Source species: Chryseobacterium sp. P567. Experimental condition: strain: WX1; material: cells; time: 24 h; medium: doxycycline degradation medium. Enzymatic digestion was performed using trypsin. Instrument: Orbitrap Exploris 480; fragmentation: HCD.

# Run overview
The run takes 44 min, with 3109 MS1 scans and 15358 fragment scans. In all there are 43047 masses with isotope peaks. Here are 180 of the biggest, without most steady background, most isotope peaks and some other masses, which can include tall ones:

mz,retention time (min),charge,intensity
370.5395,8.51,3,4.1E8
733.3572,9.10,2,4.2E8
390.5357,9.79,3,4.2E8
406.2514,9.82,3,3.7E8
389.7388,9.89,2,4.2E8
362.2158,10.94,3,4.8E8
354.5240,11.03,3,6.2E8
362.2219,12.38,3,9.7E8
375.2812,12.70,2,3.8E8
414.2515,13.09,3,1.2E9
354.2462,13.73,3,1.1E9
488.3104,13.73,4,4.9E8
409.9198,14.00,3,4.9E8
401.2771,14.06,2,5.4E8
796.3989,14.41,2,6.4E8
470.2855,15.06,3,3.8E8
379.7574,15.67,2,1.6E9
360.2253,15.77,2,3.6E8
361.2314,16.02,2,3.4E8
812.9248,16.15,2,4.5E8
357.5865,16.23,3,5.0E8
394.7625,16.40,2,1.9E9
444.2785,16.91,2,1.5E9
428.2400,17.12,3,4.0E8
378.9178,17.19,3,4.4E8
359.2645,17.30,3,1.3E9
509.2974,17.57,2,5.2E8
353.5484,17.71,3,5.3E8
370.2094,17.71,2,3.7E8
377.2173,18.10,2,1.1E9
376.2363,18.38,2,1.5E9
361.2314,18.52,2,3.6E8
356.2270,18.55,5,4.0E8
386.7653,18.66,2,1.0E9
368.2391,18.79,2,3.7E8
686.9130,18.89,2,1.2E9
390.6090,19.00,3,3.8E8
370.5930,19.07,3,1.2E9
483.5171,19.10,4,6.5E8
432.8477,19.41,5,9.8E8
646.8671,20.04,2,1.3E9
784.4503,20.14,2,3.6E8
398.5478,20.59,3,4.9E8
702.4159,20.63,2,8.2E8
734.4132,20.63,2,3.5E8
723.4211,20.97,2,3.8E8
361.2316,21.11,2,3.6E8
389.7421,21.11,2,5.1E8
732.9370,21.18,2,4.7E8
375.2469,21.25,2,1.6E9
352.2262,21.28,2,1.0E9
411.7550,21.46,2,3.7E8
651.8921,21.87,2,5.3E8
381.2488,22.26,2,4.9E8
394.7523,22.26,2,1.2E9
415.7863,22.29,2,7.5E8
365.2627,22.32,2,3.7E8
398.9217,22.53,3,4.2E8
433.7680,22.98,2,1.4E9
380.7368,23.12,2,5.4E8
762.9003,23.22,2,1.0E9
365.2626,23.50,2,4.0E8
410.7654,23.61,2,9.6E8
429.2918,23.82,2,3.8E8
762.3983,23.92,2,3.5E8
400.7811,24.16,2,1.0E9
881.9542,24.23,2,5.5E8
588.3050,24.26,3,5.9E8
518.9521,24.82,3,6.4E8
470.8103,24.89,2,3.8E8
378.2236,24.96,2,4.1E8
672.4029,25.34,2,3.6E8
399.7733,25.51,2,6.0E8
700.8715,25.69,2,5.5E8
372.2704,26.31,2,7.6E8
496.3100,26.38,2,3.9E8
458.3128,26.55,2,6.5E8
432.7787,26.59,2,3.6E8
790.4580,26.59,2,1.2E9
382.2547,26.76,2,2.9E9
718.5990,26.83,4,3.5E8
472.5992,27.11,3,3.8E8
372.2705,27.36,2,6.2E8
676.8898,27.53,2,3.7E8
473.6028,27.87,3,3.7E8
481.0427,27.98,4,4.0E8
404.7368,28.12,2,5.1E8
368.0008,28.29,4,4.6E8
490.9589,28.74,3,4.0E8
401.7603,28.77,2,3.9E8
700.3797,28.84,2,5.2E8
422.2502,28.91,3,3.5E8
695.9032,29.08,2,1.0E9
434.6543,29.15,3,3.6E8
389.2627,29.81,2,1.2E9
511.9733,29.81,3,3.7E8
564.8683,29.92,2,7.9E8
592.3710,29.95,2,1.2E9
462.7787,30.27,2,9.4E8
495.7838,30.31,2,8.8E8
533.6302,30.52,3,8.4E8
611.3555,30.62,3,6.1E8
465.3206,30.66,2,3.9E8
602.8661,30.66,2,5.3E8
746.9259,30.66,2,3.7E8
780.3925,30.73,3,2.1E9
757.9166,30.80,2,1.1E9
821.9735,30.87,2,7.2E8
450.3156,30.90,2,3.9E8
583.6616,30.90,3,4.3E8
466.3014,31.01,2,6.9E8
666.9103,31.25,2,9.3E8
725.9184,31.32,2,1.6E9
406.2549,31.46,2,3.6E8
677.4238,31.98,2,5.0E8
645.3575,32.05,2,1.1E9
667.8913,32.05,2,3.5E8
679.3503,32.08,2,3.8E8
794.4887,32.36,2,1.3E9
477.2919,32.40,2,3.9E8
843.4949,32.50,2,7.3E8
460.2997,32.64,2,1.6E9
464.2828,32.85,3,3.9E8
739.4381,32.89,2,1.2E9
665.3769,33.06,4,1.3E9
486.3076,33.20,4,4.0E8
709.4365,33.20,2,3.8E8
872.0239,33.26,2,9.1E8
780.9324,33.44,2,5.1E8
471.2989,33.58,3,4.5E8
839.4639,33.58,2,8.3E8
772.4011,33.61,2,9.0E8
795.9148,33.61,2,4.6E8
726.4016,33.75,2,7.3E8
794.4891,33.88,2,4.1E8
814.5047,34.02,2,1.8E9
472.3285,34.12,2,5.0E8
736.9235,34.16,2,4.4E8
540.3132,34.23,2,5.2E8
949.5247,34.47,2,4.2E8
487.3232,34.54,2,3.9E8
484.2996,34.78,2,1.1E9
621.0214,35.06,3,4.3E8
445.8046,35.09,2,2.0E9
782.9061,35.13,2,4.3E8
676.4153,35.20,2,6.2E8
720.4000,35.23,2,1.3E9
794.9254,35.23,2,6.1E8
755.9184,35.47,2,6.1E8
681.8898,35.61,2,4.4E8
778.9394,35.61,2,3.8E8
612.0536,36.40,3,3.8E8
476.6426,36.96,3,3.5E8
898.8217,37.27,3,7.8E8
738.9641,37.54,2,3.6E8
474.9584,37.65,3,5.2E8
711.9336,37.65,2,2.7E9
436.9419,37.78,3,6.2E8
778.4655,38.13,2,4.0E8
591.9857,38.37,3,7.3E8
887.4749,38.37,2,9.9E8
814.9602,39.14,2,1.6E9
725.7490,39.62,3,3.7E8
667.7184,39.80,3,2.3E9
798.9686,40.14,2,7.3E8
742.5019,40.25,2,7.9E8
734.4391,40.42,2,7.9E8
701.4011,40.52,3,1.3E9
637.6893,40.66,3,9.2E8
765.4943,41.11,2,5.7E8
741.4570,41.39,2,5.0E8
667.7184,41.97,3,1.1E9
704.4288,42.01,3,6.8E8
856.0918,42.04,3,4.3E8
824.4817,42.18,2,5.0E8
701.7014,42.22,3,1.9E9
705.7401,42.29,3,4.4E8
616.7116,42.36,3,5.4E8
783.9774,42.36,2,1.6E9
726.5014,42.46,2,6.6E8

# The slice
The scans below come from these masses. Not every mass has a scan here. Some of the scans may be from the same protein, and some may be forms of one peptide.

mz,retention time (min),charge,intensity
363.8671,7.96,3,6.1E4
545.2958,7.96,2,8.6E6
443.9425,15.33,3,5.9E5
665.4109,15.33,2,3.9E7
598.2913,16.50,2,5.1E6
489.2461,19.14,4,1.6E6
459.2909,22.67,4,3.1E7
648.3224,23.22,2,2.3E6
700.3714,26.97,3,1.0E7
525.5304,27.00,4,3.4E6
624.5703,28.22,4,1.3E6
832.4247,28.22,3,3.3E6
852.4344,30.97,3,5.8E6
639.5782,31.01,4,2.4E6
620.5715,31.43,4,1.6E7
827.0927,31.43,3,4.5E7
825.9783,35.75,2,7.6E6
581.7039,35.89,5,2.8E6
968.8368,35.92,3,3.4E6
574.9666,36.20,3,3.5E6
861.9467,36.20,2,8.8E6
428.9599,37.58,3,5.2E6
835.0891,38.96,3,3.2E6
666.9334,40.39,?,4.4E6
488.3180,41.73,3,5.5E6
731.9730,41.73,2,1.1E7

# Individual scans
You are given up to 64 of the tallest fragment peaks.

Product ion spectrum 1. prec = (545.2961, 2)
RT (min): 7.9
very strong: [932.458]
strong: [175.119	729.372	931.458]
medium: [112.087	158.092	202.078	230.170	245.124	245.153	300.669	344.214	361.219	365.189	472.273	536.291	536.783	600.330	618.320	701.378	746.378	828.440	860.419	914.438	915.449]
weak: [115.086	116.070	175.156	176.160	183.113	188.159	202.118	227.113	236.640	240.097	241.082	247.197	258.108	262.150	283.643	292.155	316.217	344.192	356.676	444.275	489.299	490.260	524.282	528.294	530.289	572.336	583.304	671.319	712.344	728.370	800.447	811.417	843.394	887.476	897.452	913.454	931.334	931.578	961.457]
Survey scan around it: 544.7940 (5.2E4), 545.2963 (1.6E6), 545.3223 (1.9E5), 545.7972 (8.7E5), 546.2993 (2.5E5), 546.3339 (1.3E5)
Shortlist:
1. (+229.16)-NQQEVSR, fairly confident, 95%
Source protein: Efflux transporter outer membrane subunit (EU348_06055, A0A411DKA8, Chryseobacterium indologenes)
Peak identities: imm. R-NH3 112.087; y1-NH3 158.092; y1 175.119; whole tag 230.170; int(QE-H2O) 240.097; y2-NH3 245.124; int(QE) 258.108; y2 262.150; a1 316.217; y3-NH3 344.192; b1 344.214; y3 361.219; a2 444.275; b2 472.273; y4 490.260; p-H2O++ 536.291; p-NH3++ 536.783; a3 572.336; b3-NH3 583.304; b3 600.330; y5 618.320; a4 701.378; b4-NH3 712.344; y6-H2O 728.370; b4 729.372; y6 746.378; a5 800.447; b5-NH3 811.417; b5 828.440

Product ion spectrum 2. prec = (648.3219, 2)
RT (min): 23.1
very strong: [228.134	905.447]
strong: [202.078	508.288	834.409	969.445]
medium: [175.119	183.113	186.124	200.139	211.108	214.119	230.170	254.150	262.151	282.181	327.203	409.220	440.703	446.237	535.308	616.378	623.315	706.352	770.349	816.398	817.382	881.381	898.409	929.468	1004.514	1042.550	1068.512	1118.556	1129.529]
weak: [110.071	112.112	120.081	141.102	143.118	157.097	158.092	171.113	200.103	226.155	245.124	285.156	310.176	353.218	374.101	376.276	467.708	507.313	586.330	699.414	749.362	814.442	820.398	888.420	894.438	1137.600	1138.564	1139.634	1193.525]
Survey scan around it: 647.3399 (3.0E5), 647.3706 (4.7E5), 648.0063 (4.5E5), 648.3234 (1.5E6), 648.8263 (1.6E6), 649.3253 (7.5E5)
Shortlist:
1. LNVAQM(+15.99)DVFSR, confident, 99%
Source protein: ATP-dependent Clp protease proteolytic subunit (clpP, A0A0N0ZYY9, Chryseobacterium indologenes)
Peak identities: imm. F 120.081; int(VA-CO) 143.118; y1-NH3 158.092; int(VA) 171.113; y1 175.119; int(NV-CO) 186.124; int(AQ) 200.103; a2 200.139; b2-NH3 211.108; int(NV) 214.119; b2 228.134; y2-NH3 245.124; y2 262.151; int(NVA) 285.156; b3-NH3 310.176; b3 327.203; y3 409.220; y7-H2O++ 440.703; y4 508.288; y5 623.315; y6-CH4SO 706.352; y6 770.349; y7-CH4SO 834.409; y7-NH3 881.381; y7 898.409; y8-CH4SO 905.447; y8 969.445; y9-CH4SO 1004.514; y9 1068.512; y10-CH4SO 1118.556

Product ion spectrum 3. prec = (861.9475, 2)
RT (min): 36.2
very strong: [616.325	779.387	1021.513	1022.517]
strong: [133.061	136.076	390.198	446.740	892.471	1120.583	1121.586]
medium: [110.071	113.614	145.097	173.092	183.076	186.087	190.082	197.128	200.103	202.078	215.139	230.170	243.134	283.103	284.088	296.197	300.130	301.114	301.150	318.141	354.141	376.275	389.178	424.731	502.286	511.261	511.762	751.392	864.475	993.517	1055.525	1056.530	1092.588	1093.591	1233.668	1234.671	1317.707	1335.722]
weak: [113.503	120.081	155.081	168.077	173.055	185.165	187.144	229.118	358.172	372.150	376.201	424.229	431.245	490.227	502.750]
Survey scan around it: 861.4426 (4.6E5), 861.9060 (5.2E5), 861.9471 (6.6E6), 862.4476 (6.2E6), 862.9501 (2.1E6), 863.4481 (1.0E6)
Shortlist:
1. (+229.16)-GGSANYLEVITAQGN, confident, 99%
Source protein: Efflux transporter outer membrane subunit (EU348_06055, A0A411DKA8, Chryseobacterium indologenes)
Peak identities: y1 133.061; imm. Y 136.076; int(TA-CO) 145.097; int(TA-H2O) 155.081; y2-NH3 173.055; int(TA) 173.092; int(AN) 186.087; int(IT-CO) 187.144; y2 190.082; int(IT-H2O) 197.128; int(AQ) 200.103; int(IT) 215.139; int(EV) 229.118; whole tag 230.170; int(LE) 243.134; y3-H2O 300.130; y3-NH3 301.114; int(TAQ) 301.150; y3 318.141; int(TAQG) 358.172; y4-NH3 372.150; y4 389.178; b3 431.245; y5 490.227; b4 502.286; b5 616.325; a6 751.392; b6 779.387; a7 864.475; b7 892.471; a8 993.517; b8 1021.513; b8 13C 1022.517; a9 1092.588; b9 1120.583; b10 1233.668

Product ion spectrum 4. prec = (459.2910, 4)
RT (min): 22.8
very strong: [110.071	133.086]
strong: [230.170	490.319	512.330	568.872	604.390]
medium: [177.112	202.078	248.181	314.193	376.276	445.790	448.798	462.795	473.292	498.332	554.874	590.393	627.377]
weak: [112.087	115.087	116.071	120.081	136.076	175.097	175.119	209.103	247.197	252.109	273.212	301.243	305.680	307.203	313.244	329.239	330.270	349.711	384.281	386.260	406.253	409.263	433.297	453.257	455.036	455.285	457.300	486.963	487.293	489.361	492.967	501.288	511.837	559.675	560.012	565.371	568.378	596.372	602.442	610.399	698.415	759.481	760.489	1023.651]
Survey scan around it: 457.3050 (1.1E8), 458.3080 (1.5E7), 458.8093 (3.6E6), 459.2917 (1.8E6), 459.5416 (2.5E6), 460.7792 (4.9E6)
Shortlist:
1. (+229.16)-VQRPTLVLAHNK(+229.16), confident, 99%
Source protein: UvrABC system protein B (uvrB, A0A411DPH1, Chryseobacterium indologenes)
Peak identities: imm. H 110.071; imm. R-NH3 112.087; int(AH) 209.103; whole tag 230.170; int(HN) 252.109; a1 301.243; y3-NH3++ 305.680; b3++ 307.203; y3++ 314.193; b1 329.239; y4++ 349.711; y1 376.276; b5++ 406.253; p-NH3++++ 455.036; p-NH3++++ 13C 455.285; b2 457.300; b6++ 462.795; y2-NH3 473.292; b11+++ 486.963; y2 490.319; b7++ 512.330; b8++ 568.872; b3-NH3 596.372; b9++ 604.390; y3 627.377; y4 698.415; b7 1023.651

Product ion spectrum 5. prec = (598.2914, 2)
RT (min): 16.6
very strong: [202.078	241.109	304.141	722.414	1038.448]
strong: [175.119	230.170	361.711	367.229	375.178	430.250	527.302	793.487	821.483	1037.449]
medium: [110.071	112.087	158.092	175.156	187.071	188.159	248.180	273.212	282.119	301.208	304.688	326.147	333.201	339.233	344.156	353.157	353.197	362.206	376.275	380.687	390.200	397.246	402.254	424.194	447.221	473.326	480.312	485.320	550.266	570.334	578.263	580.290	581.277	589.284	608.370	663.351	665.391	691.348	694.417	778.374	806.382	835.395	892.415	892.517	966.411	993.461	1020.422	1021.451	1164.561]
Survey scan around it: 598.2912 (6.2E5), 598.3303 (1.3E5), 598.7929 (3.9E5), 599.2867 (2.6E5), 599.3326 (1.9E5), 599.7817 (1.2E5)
Shortlist:
1. (+229.16)-C(+57.02)GMLSGGER, confident, 99%
Source protein: ABC-F family ATP-binding cassette domain-containing protein (EU348_16890, A0A411DR09, Chryseobacterium indologenes)
Peak identities: imm. R-NH3 112.087; y1-NH3 158.092; y1 175.119; whole tag 230.170; y3-NH3 344.156; a1 362.206; y7++ 375.178; b1 390.200; b2 447.221; a3 550.266; b3 578.263; p-H2O++ 589.284; a4 663.351; b4 691.348; b5 778.374; y8 806.382; b6 835.395; b7 892.415; a8 993.461; b8 1021.451

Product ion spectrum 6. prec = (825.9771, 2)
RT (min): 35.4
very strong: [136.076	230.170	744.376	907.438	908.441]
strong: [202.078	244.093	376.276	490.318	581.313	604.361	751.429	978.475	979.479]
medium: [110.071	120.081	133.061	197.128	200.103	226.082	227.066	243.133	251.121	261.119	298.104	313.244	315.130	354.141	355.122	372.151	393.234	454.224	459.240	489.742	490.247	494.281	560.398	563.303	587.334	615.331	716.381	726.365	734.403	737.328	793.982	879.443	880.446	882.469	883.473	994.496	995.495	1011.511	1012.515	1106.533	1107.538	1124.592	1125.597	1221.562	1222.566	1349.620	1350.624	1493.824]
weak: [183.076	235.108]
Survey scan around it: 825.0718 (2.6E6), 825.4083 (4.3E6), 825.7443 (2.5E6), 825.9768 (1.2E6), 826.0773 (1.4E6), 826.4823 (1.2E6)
Shortlist:
1. (+229.16)-NN(+0.98)YDLQIALK(+229.16), doubtful, 25%
2. (+229.16)-N(+0.98)NYDLQIALK(+229.16), doubtful, 15%
Source protein: Efflux transporter outer membrane subunit (EU348_06055, A0A411DKA8, Chryseobacterium indologenes), if the peptide is right
Peak identities for the first candidate: imm. Y 136.076; whole tag 230.170; y1 376.276; b2 459.240; y3 560.398; b4 737.328; b6 978.475; b6 13C 979.479

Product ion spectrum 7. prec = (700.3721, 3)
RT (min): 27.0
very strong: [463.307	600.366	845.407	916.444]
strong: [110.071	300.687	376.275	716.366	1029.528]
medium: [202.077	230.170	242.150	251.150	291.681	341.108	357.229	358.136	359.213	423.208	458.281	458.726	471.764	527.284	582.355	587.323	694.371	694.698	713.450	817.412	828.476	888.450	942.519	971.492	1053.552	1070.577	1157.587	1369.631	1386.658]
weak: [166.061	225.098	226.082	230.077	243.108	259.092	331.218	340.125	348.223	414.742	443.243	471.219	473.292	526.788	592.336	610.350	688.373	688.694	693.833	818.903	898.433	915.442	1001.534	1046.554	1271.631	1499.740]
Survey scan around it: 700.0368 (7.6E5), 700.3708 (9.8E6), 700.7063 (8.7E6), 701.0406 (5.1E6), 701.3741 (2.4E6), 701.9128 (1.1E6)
Shortlist:
1. (+229.16)-EVEEEALQNDIHSK(+229.16), confident, 99%
Source protein: ABC-F family ATP-binding cassette domain-containing protein (EU348_16890, A0A411DR09, Chryseobacterium indologenes)
Peak identities: imm. H 110.071; int(HS) 225.098; int(ND) 230.077; whole tag 230.170; int(LQ) 242.150; int(QN) 243.108; int(IH) 251.150; int(EE) 259.092; y3-H2O++ 291.681; y3++ 300.687; a1 331.218; y4-H2O++ 348.223; y4++ 357.229; int(QND) 358.136; b1 359.213; y1 376.275; y5++ 414.742; b2 458.281; y2 463.307; int(LQND) 471.219; y6++ 471.764; y7-H2O++ 526.788; y7-NH3++ 527.284; y3-H2O 582.355; b3 587.323; y8++ 592.336; y3 600.366; a4 688.373; p-H2O+++ 694.371; p-NH3+++ 694.698; y4 713.450; b4 716.366; a5 817.412; b12++ 818.903; y5 828.476; b5 845.407; a6 888.450; b6-H2O 898.433; b6 916.444; y6 942.519; a7 1001.534; b7 1029.528; y7-NH3 1053.552; y7 1070.577; b8 1157.587; b9 1271.631; b10-NH3 1369.631; b10 1386.658; b11 1499.740

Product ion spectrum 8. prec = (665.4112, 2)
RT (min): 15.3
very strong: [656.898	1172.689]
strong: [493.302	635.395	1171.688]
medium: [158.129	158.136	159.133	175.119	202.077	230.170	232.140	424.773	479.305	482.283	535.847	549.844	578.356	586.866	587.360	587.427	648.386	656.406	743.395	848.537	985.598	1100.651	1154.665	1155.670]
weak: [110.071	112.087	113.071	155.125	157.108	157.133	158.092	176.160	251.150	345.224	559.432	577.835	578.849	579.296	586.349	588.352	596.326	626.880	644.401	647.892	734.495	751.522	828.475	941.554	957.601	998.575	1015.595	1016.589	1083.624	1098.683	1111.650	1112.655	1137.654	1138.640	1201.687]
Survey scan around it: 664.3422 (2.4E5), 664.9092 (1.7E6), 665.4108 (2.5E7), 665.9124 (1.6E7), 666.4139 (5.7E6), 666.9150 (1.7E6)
Shortlist:
1. (+229.16)-K(+229.16)FNHLGR, confident, 99%
Source protein: Large ribosomal subunit protein bL17 (rplQ, A0A0N0ZUD8, Chryseobacterium indologenes)
Peak identities: imm. H 110.071; imm. R-NH3 112.087; y1-H2O 157.108; y1-NH3 158.092; y1 175.119; whole tag 230.170; y2 232.140; y3 345.224; y4 482.283; b4++ 493.302; b5++ 549.844; a1 559.432; b6++ 578.356; y5-NH3 579.296; b1 587.427; y5 596.326; p-H2O++ 656.406; p-NH3++ 656.898; b2 734.495; y6 743.395; b3 848.537; a4 957.601; b4 985.598; b5 1098.683

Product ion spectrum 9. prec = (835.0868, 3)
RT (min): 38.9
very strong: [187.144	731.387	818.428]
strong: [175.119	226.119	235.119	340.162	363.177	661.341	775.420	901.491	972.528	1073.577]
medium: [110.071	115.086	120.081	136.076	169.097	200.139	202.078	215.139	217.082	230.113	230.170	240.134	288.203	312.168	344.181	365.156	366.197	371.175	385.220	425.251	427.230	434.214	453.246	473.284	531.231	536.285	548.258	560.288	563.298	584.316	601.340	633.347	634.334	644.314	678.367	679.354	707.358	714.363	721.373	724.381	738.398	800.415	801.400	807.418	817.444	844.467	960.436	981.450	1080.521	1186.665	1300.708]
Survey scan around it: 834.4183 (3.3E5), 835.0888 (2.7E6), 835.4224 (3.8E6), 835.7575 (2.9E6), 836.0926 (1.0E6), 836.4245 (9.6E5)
Shortlist:
1. TIEMSDTSLPQNITAGLPAAMVSR, confident, 99%
Source protein: Efflux transporter outer membrane subunit (EU348_06055, A0A411DKA8, Chryseobacterium indologenes)
Peak identities: y1 175.119; a2 187.144; b2 215.139; int(TAG) 230.113; int(PAA) 240.134; int(PQN) 340.162; b3 344.181; y7++ 366.197; int(PAAM) 371.175; int(LPQN) 453.246; y5 563.298; y6 634.334; y7-NH3 714.363; y7 731.387; y8 844.467; y9 901.491; b9-H2O 960.436; y10 972.528; y11 1073.577; y12 1186.665; y13 1300.708

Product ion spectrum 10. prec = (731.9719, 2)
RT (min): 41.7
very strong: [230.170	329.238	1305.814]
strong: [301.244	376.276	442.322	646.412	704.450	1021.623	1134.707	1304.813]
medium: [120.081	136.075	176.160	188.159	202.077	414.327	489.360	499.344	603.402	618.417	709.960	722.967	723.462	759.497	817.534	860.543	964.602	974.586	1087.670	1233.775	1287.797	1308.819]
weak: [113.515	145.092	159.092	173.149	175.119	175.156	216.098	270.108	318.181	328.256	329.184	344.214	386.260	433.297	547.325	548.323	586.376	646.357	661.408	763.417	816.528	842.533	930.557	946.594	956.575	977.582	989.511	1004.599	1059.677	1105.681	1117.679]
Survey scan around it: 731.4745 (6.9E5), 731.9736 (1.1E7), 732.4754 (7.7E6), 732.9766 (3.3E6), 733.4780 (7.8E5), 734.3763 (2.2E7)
Shortlist:
1. (+229.16)-VIGFITNIK(+229.16), confident, 99%
Source protein: ABC transporter permease (AOB46_09130, A0A0N0IWF7, Chryseobacterium indologenes)
Peak identities: imm. F 120.081; int(TN) 216.098; whole tag 230.170; a1 301.244; int(IGF) 318.181; int(ITN) 329.184; b1 329.238; y4-NH3++ 344.214; y1 376.276; a2 414.327; b2 442.322; y2 489.360; b3 499.344; y3-NH3 586.376; y3 603.402; a4 618.417; b4 646.412; y4 704.450; p-H2O++ 722.967; p-NH3++ 723.462; b5 759.497; y5 817.534; b6-H2O 842.533; b6 860.543; y6-H2O 946.594; b7-H2O 956.575; y6 964.602; b7 974.586; y7-NH3 1004.599; y7 1021.623; a8 1059.677; b8 1087.670; y8-NH3 1117.679; y8 1134.707

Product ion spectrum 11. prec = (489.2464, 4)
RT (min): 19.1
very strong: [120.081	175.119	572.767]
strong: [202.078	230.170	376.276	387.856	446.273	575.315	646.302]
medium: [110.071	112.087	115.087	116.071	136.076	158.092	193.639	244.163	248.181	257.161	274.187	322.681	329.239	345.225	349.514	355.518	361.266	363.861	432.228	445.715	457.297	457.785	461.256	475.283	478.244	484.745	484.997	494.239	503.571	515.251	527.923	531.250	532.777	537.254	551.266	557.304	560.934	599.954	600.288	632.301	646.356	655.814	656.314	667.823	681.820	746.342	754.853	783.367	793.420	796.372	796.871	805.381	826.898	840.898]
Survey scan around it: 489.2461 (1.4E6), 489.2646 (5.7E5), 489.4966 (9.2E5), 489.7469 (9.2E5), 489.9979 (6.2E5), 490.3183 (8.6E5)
Shortlist:
1. (+229.16)-REEMDRDFAETAVR, confident, 99%
Source protein: CoA pyrophosphatase (EG352_20410, A0A4U8VTJ2, Chryseobacterium indologenes)
Peak identities: imm. R-NH3 112.087; imm. F 120.081; y1-NH3 158.092; y1 175.119; b1++ 193.639; whole tag 230.170; y2-NH3 257.161; y2 274.187; b3++ 322.681; y3 345.225; b6+++ 349.514; y9+++ 355.518; b7+++ 387.856; b5++ 445.715; y4 446.273; p-H2O++++ 484.745; p-H2O++++ 13C 484.997; b10+++ 503.571; b6-NH3++ 515.251; y9++ 532.777; b11+++ 537.254; y5-H2O 557.304; b12+++ 560.934; b7-NH3++ 572.767; y5 575.315; b8-NH3++ 646.302; y6 646.356; y11++ 655.814; y11++ 13C 656.314; b9-NH3++ 681.820; b10-NH3++ 746.342; b10++ 754.853; y7 793.420; b11-H2O++ 796.372; b11-NH3++ 796.871; b11++ 805.381; b12++ 840.898

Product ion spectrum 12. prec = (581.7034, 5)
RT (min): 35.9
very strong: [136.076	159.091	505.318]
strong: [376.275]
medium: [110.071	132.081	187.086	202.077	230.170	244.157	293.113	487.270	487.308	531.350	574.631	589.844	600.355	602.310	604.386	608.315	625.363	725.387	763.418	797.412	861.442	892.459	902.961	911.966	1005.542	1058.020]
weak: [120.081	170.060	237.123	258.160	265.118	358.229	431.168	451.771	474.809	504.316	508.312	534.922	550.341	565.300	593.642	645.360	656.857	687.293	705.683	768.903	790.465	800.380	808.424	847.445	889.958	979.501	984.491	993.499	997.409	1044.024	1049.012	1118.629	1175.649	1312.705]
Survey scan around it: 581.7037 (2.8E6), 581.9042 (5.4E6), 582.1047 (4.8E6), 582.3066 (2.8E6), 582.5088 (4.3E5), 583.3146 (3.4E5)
Shortlist:
1. (+229.16)-QELYEIIGHHSGQTYEWVEK(+229.16), confident, 99%
Source protein: ATP-dependent Clp protease proteolytic subunit (clpP, A0A0N0ZYY9, Chryseobacterium indologenes)
Peak identities: imm. H 110.071; imm. Y 136.076; imm. W 159.091; whole tag 230.170; int(TY-CO) 237.123; y2-H2O++ 244.157; int(TY) 265.118; int(YE) 293.113; b1 358.229; y1 376.275; b2 487.270; y2-H2O 487.308; y2 505.318; b13+++ 574.631; b3 600.355; y3 604.386; b14+++ 608.315; b9++ 656.857; b16+++ 705.683; b10++ 725.387; b4 763.418; b11++ 768.903; y4 790.465; b12++ 797.412; b13++ 861.442; b5 892.459; b14-H2O++ 902.961; b14++ 911.966; b15-H2O++ 984.491; b15++ 993.499; b6 1005.542; b16-H2O++ 1049.012; b16++ 1058.020; b7 1118.629; b8 1175.649; b9 1312.705

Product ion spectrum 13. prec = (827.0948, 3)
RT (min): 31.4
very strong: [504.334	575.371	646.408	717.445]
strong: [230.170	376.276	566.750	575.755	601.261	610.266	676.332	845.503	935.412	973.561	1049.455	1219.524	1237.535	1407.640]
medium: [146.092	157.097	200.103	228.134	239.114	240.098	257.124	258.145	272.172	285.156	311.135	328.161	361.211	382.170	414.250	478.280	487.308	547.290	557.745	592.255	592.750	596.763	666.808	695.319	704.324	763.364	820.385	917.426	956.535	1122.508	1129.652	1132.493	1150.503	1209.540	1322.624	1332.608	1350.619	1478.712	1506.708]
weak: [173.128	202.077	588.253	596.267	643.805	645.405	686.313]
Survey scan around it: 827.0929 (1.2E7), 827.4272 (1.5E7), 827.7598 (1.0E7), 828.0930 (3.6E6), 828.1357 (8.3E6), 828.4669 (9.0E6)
Shortlist:
1. (+229.16)-MWESGDNTSLGVQQAAAQK(+229.16), confident, 99%
Source protein: Efflux transporter outer membrane subunit (EU348_06055, A0A411DKA8, Chryseobacterium indologenes)
Peak identities: int(GV) 157.097; int(QA) 200.103; int(VQ) 228.134; whole tag 230.170; int(QQ) 257.124; int(SLG) 258.145; int(GVQ) 285.156; int(QQA) 328.161; b1 361.211; y1 376.276; y2-NH3 487.308; y2 504.334; b2 547.290; y3 575.371; y4 646.408; b3 676.332; y5 717.445; b4 763.364; b5 820.385; y6 845.503; b6 935.412; y7-NH3 956.535; y7 973.561; b7 1049.455; a8 1122.508; y9 1129.652; b8-H2O 1132.493; b8 1150.503; a9 1209.540; b9-H2O 1219.524; b9 1237.535; a10 1322.624; b10-H2O 1332.608; b10 1350.619; b11 1407.640; a12 1478.712; b12 1506.708

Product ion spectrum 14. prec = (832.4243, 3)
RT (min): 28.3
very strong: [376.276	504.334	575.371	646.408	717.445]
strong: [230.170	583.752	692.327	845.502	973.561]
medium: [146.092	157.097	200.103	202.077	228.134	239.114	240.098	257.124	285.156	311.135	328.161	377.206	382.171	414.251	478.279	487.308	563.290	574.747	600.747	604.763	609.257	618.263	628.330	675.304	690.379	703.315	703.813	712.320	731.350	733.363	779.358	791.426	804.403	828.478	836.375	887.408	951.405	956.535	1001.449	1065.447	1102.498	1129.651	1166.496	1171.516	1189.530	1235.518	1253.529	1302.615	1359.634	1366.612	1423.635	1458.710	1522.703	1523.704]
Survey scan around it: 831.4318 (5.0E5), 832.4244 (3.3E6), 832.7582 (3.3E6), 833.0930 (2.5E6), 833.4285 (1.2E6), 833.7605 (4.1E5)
Compared with scan 13, the neutral mass is about 15.99 Da heavier. The peaks in common include scan 13's y1, y2, y3, y4, y5, y6, y7 and y9. Shifted by that mass: that scan's b1 to 377.206, b2 to 563.290, b3 to 692.327, b4 to 779.358, b5 to 836.375.
Shortlist:
1. (+229.16)-M(+15.99)WESGDNTSLGVQQAAAQK(+229.16), confident, 99%
Source protein: Efflux transporter outer membrane subunit (EU348_06055, A0A411DKA8, Chryseobacterium indologenes)
Peak identities: int(GV) 157.097; int(QA) 200.103; int(VQ) 228.134; whole tag 230.170; int(QQ) 257.124; int(GVQ) 285.156; int(QQA) 328.161; y1 376.276; b1 377.206; y2-NH3 487.308; y2 504.334; b2 563.290; y3 575.371; b3-CH4SO 628.330; y4 646.408; b3 692.327; y5 717.445; b4 779.358; y6-NH3 828.478; b5 836.375; y6 845.502; b6-CH4SO 887.408; b6 951.405; y7-NH3 956.535; y7 973.561; b7-CH4SO 1001.449; b7 1065.447; b8-CH4SO 1102.498; y9 1129.651; b8 1166.496; b9-CH4SO 1189.530; b9-H2O 1235.518; b9 1253.529; b10-CH4SO 1302.615; b11-CH4SO 1359.634; b10 1366.612; b11 1423.635; b12-CH4SO 1458.710; b12 1522.703; b12 13C 1523.704

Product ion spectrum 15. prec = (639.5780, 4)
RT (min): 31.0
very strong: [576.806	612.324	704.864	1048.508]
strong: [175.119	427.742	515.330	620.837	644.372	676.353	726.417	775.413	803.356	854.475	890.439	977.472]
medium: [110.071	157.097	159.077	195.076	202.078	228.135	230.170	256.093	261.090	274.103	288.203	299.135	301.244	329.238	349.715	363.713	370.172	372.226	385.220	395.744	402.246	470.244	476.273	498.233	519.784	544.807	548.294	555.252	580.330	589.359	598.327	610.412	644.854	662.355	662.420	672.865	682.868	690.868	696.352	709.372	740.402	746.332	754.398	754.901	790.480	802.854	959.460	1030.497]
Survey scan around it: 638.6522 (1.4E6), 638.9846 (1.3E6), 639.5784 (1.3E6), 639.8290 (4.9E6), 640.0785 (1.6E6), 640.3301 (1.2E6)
Shortlist:
1. (+229.16)-VM(+15.99)IHQPSGGAQGVASDMEINLR, confident, 99%
Source protein: ATP-dependent Clp protease proteolytic subunit (clpP, A0A0N0ZYY9, Chryseobacterium indologenes)
Peak identities: imm. H 110.071; int(GV) 157.097; int(AS) 159.077; y1 175.119; int(IN) 228.135; whole tag 230.170; int(ASD-H2O) 256.093; int(ME) 261.090; int(ASD) 274.103; y2 288.203; int(PSGG) 299.135; a1 301.244; b1 329.238; b4++ 363.713; int(QPSG) 370.172; y3-NH3 385.220; y3 402.246; b5++ 427.742; b2 476.273; int(PSGGAQ) 498.233; y4 515.330; b7++ 519.784; b8++ 548.294; b9++ 576.806; b3 589.359; b10++ 612.324; y5 644.372; b4-CH4SO 662.420; b11++ 676.353; b12-NH3++ 696.352; b12++ 704.864; b4 726.417; b13++ 754.398; b13++ 13C 754.901; y6 775.413; b5-CH4SO 790.480; b5 854.475; y7 890.439; y8-H2O 959.460; y8 977.472; y9-H2O 1030.497; y9 1048.508

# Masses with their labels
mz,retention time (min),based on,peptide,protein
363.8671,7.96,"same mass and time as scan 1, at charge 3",(+229.16)-NQQEVSR,Efflux transporter outer membrane subunit (A0A411DKA8)
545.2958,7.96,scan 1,(+229.16)-NQQEVSR,Efflux transporter outer membrane subunit (A0A411DKA8)
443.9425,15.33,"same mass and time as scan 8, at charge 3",(+229.16)-K(+229.16)FNHLGR,rplQ
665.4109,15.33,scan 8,(+229.16)-K(+229.16)FNHLGR,rplQ
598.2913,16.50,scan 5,(+229.16)-C(+57.02)GMLSGGER,ABC-F family ATP-binding cassette domain-containing protein (A0A411DR09)
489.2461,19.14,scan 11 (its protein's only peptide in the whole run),(+229.16)-REEMDRDFAETAVR,CoA pyrophosphatase (A0A4U8VTJ2) (rests on one peptide)
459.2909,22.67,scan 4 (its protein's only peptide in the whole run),(+229.16)-VQRPTLVLAHNK(+229.16),uvrB (rests on one peptide)
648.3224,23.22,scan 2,LNVAQM(+15.99)DVFSR,clpP
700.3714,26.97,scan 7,(+229.16)-EVEEEALQNDIHSK(+229.16),ABC-F family ATP-binding cassette domain-containing protein (A0A411DR09)
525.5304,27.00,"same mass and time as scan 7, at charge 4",(+229.16)-EVEEEALQNDIHSK(+229.16),ABC-F family ATP-binding cassette domain-containing protein (A0A411DR09)
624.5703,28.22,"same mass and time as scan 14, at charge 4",(+229.16)-M(+15.99)WESGDNTSLGVQQAAAQK(+229.16),Efflux transporter outer membrane subunit (A0A411DKA8)
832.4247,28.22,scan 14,(+229.16)-M(+15.99)WESGDNTSLGVQQAAAQK(+229.16),Efflux transporter outer membrane subunit (A0A411DKA8)
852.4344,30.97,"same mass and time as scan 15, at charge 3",(+229.16)-VM(+15.99)IHQPSGGAQGVASDMEINLR,clpP
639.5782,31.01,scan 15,(+229.16)-VM(+15.99)IHQPSGGAQGVASDMEINLR,clpP
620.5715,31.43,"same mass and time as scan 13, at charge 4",(+229.16)-MWESGDNTSLGVQQAAAQK(+229.16),Efflux transporter outer membrane subunit (A0A411DKA8)
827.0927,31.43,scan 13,(+229.16)-MWESGDNTSLGVQQAAAQK(+229.16),Efflux transporter outer membrane subunit (A0A411DKA8)
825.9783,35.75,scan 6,(+229.16)-NN(+0.98)YDLQIALK(+229.16) (only a guess),"Efflux transporter outer membrane subunit (A0A411DKA8), if the peptide is right"
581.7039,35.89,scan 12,(+229.16)-QELYEIIGHHSGQTYEWVEK(+229.16),clpP
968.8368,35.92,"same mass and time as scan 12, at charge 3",(+229.16)-QELYEIIGHHSGQTYEWVEK(+229.16),clpP
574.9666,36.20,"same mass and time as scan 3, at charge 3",(+229.16)-GGSANYLEVITAQGN,Efflux transporter outer membrane subunit (A0A411DKA8)
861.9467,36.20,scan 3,(+229.16)-GGSANYLEVITAQGN,Efflux transporter outer membrane subunit (A0A411DKA8)
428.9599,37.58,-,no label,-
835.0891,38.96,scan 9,TIEMSDTSLPQNITAGLPAAMVSR,Efflux transporter outer membrane subunit (A0A411DKA8)
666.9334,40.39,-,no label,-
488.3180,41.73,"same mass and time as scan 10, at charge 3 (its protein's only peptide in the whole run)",(+229.16)-VIGFITNIK(+229.16),ABC transporter permease (A0A0N0IWF7) (rests on one peptide)
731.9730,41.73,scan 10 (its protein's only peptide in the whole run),(+229.16)-VIGFITNIK(+229.16),ABC transporter permease (A0A0N0IWF7) (rests on one peptide)

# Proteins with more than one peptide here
- Scans 1, 3, 9, 13 and 14: 4 peptides of Efflux transporter outer membrane subunit (EU348_06055, A0A411DKA8, Chryseobacterium indologenes). These scans cover residues 152-158, 213-231, 266-289 and 425-439 of its 470 residues. Scan 6 may belong here too.
- Scans 2, 12 and 15: 3 peptides of ATP-dependent Clp protease proteolytic subunit (clpP, A0A0N0ZYY9, Chryseobacterium indologenes). These scans cover residues 44-54, 151-172 and 179-198 of its 228 residues.
- Scans 5 and 7: 2 peptides of ABC-F family ATP-binding cassette domain-containing protein (EU348_16890, A0A411DR09, Chryseobacterium indologenes). These scans cover residues 228-241 and 453-461 of its 529 residues.